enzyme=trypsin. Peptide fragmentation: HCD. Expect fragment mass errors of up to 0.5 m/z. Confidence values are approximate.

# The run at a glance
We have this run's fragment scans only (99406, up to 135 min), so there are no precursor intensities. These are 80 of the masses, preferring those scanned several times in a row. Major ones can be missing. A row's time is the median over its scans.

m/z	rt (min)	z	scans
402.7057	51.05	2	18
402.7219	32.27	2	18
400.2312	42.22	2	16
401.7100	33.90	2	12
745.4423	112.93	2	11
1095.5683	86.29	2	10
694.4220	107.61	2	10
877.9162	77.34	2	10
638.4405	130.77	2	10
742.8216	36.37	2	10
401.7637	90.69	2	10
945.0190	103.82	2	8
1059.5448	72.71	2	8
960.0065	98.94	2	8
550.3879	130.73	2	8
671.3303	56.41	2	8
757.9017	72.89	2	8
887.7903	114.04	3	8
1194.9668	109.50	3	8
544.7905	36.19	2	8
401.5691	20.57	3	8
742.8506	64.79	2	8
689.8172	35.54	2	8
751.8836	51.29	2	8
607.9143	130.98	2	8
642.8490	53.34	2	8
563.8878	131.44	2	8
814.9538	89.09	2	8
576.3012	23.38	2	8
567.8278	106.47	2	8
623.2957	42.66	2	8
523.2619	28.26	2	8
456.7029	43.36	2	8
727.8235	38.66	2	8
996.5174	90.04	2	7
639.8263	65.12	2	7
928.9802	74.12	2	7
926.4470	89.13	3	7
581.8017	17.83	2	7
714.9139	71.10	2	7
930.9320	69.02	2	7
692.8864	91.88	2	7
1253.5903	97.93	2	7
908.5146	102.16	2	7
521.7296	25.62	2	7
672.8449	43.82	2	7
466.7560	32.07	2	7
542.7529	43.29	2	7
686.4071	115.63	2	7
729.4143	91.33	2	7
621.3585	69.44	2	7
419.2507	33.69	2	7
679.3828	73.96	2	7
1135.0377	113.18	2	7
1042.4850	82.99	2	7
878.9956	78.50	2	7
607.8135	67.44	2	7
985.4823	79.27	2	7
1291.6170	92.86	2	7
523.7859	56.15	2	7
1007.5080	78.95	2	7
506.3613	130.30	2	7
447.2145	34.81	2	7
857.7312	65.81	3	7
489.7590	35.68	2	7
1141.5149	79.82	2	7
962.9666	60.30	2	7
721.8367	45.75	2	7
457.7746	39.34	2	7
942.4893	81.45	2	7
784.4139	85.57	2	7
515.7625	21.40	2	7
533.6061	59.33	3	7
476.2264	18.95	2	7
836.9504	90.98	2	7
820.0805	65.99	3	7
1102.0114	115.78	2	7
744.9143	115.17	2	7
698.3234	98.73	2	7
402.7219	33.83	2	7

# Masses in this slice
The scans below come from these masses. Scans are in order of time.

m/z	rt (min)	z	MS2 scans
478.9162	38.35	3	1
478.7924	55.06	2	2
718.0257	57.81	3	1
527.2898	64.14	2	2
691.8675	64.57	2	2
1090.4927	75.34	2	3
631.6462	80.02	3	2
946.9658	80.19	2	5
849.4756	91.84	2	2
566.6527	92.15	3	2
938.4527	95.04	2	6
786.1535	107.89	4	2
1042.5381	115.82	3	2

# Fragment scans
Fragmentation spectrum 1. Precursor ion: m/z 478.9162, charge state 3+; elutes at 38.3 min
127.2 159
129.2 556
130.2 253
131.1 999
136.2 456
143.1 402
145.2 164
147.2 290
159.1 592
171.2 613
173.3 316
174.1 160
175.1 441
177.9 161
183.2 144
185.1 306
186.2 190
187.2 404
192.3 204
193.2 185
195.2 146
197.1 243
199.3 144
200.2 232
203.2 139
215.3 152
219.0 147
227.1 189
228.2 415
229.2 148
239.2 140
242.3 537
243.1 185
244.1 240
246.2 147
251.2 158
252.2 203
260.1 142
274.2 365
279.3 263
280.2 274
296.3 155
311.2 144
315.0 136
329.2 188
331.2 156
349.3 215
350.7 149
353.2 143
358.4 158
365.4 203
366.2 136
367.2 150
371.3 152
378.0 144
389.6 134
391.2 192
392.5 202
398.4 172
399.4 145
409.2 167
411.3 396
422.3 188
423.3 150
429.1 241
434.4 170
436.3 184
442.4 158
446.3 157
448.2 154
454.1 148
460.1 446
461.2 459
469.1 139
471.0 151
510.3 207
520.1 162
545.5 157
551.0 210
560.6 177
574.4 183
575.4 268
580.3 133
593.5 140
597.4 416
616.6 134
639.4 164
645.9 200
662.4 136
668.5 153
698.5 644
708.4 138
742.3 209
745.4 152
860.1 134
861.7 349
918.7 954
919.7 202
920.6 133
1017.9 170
Call: SASTAVGYTSVHVR (very high, 99%)
Fragment assignments:
175.1 → y1
274.2 → y2
411.3 → y3
597.4 → y5
698.5 → y6
460.1 → y8(2+)
159.1 → b2
246.2 → b3
574.4 → b7
329.2 → b4-18
131.1 → a2
136.2 → imm Y

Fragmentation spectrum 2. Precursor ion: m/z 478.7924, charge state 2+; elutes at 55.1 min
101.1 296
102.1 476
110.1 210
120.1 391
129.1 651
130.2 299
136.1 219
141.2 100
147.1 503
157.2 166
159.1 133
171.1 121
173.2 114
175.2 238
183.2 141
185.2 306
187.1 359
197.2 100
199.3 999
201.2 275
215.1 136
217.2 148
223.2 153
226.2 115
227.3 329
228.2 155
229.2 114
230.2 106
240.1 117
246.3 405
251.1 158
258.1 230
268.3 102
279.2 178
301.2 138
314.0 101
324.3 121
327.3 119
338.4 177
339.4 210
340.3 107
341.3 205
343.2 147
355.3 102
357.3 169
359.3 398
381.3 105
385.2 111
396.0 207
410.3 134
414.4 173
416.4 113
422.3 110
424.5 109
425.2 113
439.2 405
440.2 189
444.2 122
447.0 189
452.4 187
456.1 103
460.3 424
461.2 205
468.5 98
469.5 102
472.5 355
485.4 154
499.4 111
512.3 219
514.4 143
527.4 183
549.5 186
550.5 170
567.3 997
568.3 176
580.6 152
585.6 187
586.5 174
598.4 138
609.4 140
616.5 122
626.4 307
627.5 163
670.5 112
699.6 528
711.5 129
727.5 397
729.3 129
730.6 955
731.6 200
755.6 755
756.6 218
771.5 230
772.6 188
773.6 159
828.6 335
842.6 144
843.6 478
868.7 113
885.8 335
Call: AGENLILVK (very high, 99%)
Fragment assignments:
147.1 → y1
246.3 → y2
359.3 → y3
472.5 → y4
585.6 → y5
699.6 → y6
828.6 → y7
885.8 → y8
129.1 → b2
598.4 → b6
711.5 → b7
240.1 → b3-18
101.1 → a2

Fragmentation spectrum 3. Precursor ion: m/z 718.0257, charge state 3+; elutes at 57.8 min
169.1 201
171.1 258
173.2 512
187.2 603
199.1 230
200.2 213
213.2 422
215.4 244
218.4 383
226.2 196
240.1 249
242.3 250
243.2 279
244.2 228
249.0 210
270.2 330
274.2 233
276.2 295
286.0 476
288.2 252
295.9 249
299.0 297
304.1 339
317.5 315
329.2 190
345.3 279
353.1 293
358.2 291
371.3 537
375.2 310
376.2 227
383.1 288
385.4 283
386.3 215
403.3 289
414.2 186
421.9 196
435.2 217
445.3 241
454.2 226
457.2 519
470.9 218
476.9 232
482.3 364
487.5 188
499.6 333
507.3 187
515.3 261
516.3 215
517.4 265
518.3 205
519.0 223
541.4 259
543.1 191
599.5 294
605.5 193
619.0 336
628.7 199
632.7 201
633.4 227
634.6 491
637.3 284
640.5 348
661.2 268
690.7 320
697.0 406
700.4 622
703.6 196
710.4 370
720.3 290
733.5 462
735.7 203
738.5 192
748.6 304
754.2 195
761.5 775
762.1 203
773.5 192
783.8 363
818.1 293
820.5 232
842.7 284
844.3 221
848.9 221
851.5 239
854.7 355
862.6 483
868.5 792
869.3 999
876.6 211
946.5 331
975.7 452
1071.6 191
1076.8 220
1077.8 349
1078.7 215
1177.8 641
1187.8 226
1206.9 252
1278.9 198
Call: ESSITIENTTTLDKTDVER (high, 95%)
Fragment assignments:
403.3 → y3
862.6 → y7
1278.9 → y11
697.0 → y12(2+)
761.5 → y13(2+)
868.5 → y15(2+)
703.6 → b13(2+)
385.4 → y3-18
276.2 → a3
304.1 → y2 or b3
818.1 → y14(2+) or b15(2+)
975.7 → y8 or b9
1076.8 → y9 or b10
1177.8 → y10 or b11

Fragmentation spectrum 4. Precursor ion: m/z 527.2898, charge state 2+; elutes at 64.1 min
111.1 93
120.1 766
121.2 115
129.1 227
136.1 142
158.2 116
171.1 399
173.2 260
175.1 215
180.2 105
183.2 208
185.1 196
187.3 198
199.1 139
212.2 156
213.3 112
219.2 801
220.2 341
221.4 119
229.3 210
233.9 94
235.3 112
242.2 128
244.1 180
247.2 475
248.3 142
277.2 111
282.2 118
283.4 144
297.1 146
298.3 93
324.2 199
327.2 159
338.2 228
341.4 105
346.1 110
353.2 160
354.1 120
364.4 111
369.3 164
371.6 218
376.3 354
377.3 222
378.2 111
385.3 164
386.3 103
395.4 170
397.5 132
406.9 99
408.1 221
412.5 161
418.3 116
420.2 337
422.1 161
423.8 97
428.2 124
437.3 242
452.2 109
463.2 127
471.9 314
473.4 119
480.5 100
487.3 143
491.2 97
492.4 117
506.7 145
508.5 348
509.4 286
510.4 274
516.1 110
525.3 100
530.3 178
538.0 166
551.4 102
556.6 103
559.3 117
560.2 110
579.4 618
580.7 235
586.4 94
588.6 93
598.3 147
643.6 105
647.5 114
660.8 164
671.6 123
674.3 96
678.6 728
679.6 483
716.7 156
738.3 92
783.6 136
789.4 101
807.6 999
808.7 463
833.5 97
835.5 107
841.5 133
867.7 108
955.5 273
Call: VFEVAAVYR (very high, 99%)
Fragment assignments:
175.1 → y1
338.2 → y2
437.3 → y3
508.5 → y4
579.4 → y5
678.6 → y6
807.6 → y7
247.2 → b2
376.3 → b3
229.3 → b2-18
219.2 → a2
120.1 → imm F
136.1 → imm Y
808.7 → y7 iso1

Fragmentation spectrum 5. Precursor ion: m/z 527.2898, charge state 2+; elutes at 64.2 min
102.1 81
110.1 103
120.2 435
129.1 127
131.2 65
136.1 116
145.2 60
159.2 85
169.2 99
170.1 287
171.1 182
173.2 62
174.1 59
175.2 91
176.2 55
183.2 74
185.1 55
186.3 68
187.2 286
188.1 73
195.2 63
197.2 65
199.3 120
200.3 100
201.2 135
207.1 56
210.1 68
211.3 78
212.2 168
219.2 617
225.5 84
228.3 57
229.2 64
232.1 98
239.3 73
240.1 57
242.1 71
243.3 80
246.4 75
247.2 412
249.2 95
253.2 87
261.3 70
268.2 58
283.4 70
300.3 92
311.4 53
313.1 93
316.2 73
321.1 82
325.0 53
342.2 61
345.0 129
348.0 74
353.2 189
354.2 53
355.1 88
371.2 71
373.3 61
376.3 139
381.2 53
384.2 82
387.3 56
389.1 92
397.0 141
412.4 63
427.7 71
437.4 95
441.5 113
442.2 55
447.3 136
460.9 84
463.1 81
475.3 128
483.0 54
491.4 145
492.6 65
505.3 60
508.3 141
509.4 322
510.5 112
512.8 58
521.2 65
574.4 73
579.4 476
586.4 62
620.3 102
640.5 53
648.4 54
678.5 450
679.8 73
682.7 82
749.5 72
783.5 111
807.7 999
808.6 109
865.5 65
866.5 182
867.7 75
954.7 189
Same precursor as scan 4 and at about the same time. Recurring here: that scan's b2, b3, y1, y3, y4, y5, y6 and y7.
Call: VFEVAAVYR (very high, 99%)
Fragment assignments:
175.2 → y1
437.4 → y3
508.3 → y4
579.4 → y5
678.5 → y6
807.7 → y7
954.7 → y8
247.2 → b2
376.3 → b3
475.3 → b4
229.2 → b2-18
219.2 → a2
120.2 → imm F
136.1 → imm Y
808.6 → y7 iso1

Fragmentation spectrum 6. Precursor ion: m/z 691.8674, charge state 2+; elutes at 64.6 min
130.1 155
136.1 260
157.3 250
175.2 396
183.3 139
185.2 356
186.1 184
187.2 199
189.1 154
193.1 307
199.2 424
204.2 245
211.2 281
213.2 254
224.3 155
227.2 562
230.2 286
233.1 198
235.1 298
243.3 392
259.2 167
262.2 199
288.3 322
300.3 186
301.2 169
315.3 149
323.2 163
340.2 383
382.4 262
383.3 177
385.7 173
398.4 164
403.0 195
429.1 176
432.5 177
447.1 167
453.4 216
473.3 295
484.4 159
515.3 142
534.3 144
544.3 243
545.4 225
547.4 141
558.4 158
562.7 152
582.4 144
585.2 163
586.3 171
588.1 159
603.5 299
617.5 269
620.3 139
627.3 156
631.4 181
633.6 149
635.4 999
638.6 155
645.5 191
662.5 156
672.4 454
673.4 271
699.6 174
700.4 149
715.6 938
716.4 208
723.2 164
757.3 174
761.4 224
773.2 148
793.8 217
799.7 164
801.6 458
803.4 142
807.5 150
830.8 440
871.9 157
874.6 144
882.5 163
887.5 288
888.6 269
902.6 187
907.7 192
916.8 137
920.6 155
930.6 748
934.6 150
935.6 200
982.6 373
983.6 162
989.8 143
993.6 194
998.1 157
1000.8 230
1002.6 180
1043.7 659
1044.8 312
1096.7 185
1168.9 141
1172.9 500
Call: IPELEEQANALR (very high, 99%)
Fragment assignments:
175.2 → y1
288.3 → y2
473.3 → y4
544.3 → y5
672.4 → y6
801.6 → y7
930.6 → y8
1043.7 → y9
635.4 → y11(2+)
211.2 → b2
340.2 → b3
453.4 → b4
582.4 → b5
183.3 → a2
1044.8 → y9 iso1

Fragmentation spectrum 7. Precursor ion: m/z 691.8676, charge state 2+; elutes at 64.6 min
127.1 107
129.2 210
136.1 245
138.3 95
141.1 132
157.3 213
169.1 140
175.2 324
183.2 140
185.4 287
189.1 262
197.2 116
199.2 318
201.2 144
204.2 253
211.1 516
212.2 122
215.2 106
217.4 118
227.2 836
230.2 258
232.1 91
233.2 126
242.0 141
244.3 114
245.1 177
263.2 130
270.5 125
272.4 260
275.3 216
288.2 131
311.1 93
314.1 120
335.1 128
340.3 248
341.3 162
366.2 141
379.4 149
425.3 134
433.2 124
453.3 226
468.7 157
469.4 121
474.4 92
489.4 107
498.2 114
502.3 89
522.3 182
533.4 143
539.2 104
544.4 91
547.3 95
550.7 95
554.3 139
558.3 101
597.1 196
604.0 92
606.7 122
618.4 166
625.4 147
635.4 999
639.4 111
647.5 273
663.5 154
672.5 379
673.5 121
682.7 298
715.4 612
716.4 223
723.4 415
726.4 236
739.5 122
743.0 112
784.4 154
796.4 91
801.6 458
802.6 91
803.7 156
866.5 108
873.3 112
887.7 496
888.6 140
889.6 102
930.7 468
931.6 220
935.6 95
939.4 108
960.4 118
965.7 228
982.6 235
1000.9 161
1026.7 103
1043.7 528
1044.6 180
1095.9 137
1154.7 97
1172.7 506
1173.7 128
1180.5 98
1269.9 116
The same precursor as scan 6 and at about the same time. The peaks in common include scan 6's y1, y2, y5, y6, y7, y8, y9 and y11(2+).
Call: IPELEEQANALR (very high, 99%)
Fragment assignments:
175.2 → y1
288.2 → y2
544.4 → y5
672.5 → y6
801.6 → y7
930.7 → y8
1043.7 → y9
522.3 → y9(2+)
1172.7 → y10
635.4 → y11(2+)
211.1 → b2
340.3 → b3
453.3 → b4
183.2 → a2
673.5 → y6 iso1
802.6 → y7 iso1
931.6 → y8 iso1
1044.6 → y9 iso1
1173.7 → y10 iso1

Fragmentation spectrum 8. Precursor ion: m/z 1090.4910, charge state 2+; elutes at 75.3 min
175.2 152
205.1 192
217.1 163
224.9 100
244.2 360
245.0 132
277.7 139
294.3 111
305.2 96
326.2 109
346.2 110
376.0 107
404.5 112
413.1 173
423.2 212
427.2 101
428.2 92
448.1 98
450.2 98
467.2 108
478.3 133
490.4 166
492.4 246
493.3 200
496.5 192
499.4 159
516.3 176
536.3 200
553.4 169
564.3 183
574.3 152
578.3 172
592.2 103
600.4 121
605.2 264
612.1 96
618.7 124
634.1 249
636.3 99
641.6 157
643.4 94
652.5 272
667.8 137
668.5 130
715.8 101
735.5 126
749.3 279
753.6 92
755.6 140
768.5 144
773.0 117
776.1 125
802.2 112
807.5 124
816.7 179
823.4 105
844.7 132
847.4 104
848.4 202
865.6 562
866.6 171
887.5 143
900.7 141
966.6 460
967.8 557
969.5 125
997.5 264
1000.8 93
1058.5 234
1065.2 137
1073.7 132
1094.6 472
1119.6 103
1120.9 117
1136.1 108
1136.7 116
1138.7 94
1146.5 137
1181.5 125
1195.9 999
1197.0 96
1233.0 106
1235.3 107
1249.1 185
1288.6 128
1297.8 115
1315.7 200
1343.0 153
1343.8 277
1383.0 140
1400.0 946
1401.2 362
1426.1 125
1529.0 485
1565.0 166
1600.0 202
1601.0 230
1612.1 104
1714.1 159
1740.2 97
Call: SDTYNAEGFTQTPYLSTER (very high, 99%)
Fragment assignments:
492.4 → y4
768.5 → y6
865.6 → y7
966.6 → y8
1094.6 → y9
1195.9 → y10
1343.0 → y11
1400.0 → y12
1529.0 → y13
1600.0 → y14
1714.1 → y15
467.2 → b4
652.5 → b6
1315.7 → b12
564.3 → b5-17
1297.8 → b12-18
553.4 → a5
753.6 → a7
175.2 → y1 or a2
866.6 → y7 iso1
1197.0 → y10 iso1
1401.2 → y12 iso1
1601.0 → y14 iso1

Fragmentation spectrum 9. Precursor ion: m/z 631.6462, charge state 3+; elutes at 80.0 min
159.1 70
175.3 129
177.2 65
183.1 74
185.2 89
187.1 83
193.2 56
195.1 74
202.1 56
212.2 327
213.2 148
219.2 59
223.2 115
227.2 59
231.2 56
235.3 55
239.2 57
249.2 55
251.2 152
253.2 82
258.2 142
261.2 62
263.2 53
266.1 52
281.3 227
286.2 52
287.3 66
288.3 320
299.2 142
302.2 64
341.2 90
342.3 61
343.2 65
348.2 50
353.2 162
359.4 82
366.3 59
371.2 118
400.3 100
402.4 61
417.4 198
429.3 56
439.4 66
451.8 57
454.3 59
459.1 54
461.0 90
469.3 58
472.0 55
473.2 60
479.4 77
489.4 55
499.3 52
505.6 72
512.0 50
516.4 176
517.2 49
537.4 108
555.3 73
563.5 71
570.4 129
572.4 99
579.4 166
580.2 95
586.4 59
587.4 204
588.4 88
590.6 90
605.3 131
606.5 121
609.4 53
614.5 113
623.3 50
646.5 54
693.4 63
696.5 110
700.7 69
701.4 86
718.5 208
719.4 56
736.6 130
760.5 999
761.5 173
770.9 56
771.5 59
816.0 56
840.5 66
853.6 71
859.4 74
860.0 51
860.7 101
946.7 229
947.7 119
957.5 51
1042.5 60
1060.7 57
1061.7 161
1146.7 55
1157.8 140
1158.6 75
Call: QETYTIPNSVEDVEIR (very high, 99%)
Fragment assignments:
175.3 → y1
288.3 → y2
417.4 → y3
516.4 → y4
760.5 → y6
946.7 → y8
1060.7 → y9
1157.8 → y10
579.4 → y10(2+)
258.2 → b2
359.4 → b3
736.6 → b6
400.3 → y3-17
614.5 → y5-17
341.2 → b3-18
718.5 → b6-18
517.2 → y4 iso1
761.5 → y6 iso1
1158.6 → y10 iso1

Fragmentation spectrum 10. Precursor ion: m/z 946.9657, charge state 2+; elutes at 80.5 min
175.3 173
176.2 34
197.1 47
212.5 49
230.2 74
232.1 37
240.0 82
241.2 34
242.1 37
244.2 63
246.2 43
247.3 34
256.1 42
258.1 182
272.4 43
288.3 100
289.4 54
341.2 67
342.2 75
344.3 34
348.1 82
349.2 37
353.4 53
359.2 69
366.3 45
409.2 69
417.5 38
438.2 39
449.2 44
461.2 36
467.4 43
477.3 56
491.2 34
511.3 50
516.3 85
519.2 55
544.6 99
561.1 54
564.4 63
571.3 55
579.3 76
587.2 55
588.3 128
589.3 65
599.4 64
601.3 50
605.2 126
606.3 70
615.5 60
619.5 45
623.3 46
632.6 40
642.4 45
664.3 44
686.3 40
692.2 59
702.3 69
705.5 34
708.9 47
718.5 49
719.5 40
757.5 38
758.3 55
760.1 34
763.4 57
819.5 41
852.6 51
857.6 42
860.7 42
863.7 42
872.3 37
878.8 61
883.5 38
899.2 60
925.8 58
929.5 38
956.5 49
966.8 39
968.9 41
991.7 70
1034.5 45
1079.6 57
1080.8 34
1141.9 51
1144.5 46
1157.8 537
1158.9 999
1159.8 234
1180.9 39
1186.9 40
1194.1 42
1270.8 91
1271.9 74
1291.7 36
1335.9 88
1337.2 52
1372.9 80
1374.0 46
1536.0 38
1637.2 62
The same neutral mass as scan 9, at another charge and at about the same time. The peaks in common include scan 9's b2, b3, y1, y2, y3, y4 and y10.
Call: QETYTIPNSVEDVEIR (very high, 99%)
Fragment assignments:
175.3 → y1
288.3 → y2
417.5 → y3
516.3 → y4
1157.8 → y10
1270.8 → y11
258.1 → b2
359.2 → b3
623.3 → b5
1034.5 → b9
240.0 → b2-18
341.2 → b3-18
342.2 → b3-17
605.2 → b5-18
718.5 → b6-18
230.2 → a2
1271.9 → y11 iso1

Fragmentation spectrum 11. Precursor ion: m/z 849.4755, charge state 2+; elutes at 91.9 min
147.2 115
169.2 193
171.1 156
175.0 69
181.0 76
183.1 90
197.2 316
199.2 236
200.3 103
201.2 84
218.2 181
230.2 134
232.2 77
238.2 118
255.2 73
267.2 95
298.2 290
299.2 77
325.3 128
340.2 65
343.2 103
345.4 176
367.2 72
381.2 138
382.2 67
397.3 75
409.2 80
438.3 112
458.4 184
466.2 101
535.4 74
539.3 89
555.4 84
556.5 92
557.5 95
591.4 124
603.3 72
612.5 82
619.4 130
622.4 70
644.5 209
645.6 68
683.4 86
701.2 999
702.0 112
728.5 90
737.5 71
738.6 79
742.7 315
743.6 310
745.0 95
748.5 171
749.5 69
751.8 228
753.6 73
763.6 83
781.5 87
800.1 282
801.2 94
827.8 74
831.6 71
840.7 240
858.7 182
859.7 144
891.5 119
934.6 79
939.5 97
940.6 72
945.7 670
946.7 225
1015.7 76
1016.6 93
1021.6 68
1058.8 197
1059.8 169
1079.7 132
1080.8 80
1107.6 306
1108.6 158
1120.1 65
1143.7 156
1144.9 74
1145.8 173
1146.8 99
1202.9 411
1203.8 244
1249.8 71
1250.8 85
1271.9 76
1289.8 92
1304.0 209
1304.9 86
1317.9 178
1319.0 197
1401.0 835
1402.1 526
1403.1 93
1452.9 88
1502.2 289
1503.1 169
Call: VPTPTGSISDVSVILGR (very high, 99%)
Fragment assignments:
175.0 → y1
232.2 → y2
345.4 → y3
458.4 → y4
557.5 → y5
644.5 → y6
858.7 → y8
945.7 → y9
1058.8 → y10
1145.8 → y11
1202.9 → y12
1304.0 → y13
1401.0 → y14
701.2 → y14(2+)
1502.2 → y15
751.8 → y15(2+)
800.1 → y16(2+)
197.2 → b2
298.2 → b3
753.6 → b8
742.7 → y15-18(2+)
535.4 → b6-18
622.4 → b7-18
169.2 → a2
367.2 → a4
612.5 → a7
645.6 → y6 iso1
946.7 → y9 iso1
1059.8 → y10 iso1
1146.8 → y11 iso1
1203.8 → y12 iso1
1304.9 → y13 iso1
1402.1 → y14 iso1
1503.1 → y15 iso1

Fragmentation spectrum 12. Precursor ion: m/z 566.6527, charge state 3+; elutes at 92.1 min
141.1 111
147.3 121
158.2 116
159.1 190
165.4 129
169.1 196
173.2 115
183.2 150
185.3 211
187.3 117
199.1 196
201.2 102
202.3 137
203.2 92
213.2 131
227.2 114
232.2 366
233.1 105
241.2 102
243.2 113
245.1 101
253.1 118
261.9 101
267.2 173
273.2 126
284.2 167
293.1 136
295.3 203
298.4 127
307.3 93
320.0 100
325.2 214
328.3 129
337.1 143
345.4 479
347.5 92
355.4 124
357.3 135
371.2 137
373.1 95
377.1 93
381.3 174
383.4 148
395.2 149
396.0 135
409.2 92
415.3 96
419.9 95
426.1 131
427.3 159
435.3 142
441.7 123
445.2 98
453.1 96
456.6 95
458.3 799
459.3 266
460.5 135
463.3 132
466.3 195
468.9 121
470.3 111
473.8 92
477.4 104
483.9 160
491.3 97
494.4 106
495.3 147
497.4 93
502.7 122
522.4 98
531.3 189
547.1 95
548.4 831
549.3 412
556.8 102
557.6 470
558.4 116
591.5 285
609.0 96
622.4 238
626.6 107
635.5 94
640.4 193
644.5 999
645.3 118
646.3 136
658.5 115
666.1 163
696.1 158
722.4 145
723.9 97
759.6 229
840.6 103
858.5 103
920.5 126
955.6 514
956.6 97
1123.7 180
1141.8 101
The same neutral mass as scan 11, in a different charge state and at about the same time. The peaks in common include that scan's b3, y2, y3, y4, y5 and y6.
Call: VPTPTGSISDVSVILGR (very high, 99%)
Fragment assignments:
232.2 → y2
345.4 → y3
458.3 → y4
557.6 → y5
644.5 → y6
298.4 → b3
640.4 → b7
840.6 → b9
955.6 → b10
158.2 → y1-17
328.3 → y3-17
459.3 → y4 iso1
558.4 → y5 iso1
956.6 → b10 iso1

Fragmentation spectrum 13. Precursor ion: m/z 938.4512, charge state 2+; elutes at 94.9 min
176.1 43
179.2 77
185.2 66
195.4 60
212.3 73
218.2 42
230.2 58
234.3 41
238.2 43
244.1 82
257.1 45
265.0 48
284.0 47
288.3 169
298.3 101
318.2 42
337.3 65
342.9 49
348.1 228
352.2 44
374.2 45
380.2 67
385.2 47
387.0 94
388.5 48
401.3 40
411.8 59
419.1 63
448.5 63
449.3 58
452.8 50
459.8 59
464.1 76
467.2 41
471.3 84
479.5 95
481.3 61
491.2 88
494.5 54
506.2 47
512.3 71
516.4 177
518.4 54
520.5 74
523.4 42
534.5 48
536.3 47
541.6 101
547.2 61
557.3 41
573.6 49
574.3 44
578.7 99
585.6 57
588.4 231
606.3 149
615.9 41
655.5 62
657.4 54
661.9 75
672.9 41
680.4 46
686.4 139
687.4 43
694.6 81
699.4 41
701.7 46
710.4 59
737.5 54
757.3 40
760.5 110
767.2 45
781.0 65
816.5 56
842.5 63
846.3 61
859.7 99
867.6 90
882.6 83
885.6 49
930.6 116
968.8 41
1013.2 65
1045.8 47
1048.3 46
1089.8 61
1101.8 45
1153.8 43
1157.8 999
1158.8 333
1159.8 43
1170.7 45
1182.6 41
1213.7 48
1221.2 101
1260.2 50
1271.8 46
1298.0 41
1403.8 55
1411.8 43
Compared with scan 9, this peptide measures about 17.03 Da lighter. The peaks in common include that scan's y2, y4, y6 and y10.
Call: [Gln->pyro-Glu]-QETYTIPNSVEDVEIR (high, 95%)
Fragment assignments:
288.3 → y2
516.4 → y4
760.5 → y6
859.7 → y7
1157.8 → y10
686.4 → y12(2+)
606.3 → b5
816.5 → b7
930.6 → b8
842.5 → y7-17
588.4 → b5-18
1158.8 → y10 iso1

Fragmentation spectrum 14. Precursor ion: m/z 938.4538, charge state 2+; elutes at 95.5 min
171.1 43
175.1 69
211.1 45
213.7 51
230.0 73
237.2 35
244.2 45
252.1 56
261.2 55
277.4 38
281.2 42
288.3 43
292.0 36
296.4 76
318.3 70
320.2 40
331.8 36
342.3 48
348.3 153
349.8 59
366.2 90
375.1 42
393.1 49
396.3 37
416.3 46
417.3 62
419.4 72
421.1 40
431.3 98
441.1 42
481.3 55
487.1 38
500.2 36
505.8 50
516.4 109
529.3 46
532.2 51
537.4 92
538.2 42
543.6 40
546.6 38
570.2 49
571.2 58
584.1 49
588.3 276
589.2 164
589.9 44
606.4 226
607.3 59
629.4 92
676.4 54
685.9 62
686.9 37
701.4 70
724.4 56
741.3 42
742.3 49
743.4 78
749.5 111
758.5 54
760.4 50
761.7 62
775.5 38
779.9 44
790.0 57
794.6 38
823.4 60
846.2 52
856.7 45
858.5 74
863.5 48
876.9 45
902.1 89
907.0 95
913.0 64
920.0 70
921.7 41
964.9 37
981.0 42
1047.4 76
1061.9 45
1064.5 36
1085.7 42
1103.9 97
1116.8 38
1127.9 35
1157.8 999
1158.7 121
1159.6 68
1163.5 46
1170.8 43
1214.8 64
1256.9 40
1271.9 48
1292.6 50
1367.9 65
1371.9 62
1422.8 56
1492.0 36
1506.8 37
The same precursor as scan 13. The peaks in common include that scan's b5, y2, y4, y6 and y10.
Call: [Gln->pyro-Glu]-QETYTIPNSVEDVEIR (very high, 99%)
Fragment assignments:
175.1 → y1
288.3 → y2
417.3 → y3
516.4 → y4
760.4 → y6
1157.8 → y10
1371.9 → y12
342.3 → b3
606.4 → b5
1116.8 → b10
743.4 → y6-17
588.3 → b5-18
701.4 → b6-18
607.3 → b5 iso1
1158.7 → y10 iso1

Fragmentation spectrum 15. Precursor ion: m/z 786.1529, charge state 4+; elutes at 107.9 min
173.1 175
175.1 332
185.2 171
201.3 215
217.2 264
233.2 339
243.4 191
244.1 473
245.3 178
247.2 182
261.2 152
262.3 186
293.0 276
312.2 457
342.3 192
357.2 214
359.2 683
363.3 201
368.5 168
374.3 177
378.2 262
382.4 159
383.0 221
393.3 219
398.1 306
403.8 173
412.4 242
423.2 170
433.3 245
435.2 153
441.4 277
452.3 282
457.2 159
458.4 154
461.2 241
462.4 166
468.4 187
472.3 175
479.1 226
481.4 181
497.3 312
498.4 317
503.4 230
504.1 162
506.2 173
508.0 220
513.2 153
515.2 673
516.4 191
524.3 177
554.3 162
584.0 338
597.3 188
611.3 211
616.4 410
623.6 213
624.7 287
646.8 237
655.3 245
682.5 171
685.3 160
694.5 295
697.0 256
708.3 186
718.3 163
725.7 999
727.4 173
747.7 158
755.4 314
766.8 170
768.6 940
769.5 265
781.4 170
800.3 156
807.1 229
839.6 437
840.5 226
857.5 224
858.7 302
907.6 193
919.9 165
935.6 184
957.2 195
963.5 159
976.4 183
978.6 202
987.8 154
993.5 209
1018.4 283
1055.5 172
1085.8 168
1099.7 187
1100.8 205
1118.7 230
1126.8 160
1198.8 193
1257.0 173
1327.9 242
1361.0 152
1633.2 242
Call: IVRPEDM[Oxidation]PYLEDGTPVDIVFNPLGVPSR (very high, 99%)
Fragment assignments:
175.1 → y1
262.3 → y2
359.2 → y3
515.2 → y5
363.3 → y7(2+)
839.6 → y8
1198.8 → y11
755.4 → y14(2+)
857.5 → b7
497.3 → y5-18
963.5 → b17-18(2+)
185.2 → a2 or b3(2+)
1085.8 → y10 or y20-18(2+)
516.4 → y5 iso1
840.5 → y8 iso1

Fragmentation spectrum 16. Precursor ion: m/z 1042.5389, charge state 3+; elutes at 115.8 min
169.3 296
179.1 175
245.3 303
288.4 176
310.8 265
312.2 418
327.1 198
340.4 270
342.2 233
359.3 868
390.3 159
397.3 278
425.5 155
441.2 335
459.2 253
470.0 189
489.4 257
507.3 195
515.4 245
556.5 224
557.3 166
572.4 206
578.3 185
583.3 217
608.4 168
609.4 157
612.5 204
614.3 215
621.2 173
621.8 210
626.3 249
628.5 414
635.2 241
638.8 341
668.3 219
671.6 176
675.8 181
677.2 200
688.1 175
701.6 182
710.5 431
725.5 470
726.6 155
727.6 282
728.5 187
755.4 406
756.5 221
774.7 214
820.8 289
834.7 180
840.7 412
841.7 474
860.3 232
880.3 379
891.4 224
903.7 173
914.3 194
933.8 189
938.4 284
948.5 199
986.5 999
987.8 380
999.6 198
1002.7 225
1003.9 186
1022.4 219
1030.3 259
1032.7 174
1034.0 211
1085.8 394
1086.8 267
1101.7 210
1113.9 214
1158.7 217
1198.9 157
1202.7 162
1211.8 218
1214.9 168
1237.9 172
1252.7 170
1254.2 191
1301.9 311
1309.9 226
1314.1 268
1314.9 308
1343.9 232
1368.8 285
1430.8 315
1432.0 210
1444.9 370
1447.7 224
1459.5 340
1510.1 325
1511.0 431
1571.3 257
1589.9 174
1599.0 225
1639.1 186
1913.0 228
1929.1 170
Against scan 15, this peptide measures about 15.99 Da lighter. Shared peaks include scan 15's y3, y5, y11 and y14(2+). Moved by the same mass: that scan's b7 to 841.7.
Call: IVRPEDMPYLEDGTPVDIVFNPLGVPSR (very high, 99%)
Fragment assignments:
359.3 → y3
515.4 → y5
628.5 → y6
725.5 → y7
986.5 → y9
1085.8 → y10
1198.9 → y11
1510.1 → y14
755.4 → y14(2+)
834.7 → y16(2+)
710.5 → b6
841.7 → b7
938.4 → b8
470.0 → b8(2+)
1101.7 → b9
1214.9 → b10
1343.9 → b11
245.3 → y2-17
342.2 → y3-17
726.6 → y7 iso1
1086.8 → y10 iso1

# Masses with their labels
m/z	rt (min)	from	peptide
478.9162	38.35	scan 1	SASTAVGYTSVHVR
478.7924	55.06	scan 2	AGENLILVK
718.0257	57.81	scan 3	ESSITIENTTTLDKTDVER
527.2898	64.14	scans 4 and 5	VFEVAAVYR
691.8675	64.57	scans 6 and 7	IPELEEQANALR
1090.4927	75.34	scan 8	SDTYNAEGFTQTPYLSTER
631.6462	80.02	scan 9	QETYTIPNSVEDVEIR
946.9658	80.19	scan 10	QETYTIPNSVEDVEIR
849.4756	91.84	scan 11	VPTPTGSISDVSVILGR
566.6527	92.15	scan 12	VPTPTGSISDVSVILGR
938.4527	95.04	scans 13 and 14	[Gln->pyro-Glu]-QETYTIPNSVEDVEIR
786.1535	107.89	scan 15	IVRPEDM[Oxidation]PYLEDGTPVDIVFNPLGVPSR
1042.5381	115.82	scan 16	IVRPEDMPYLEDGTPVDIVFNPLGVPSR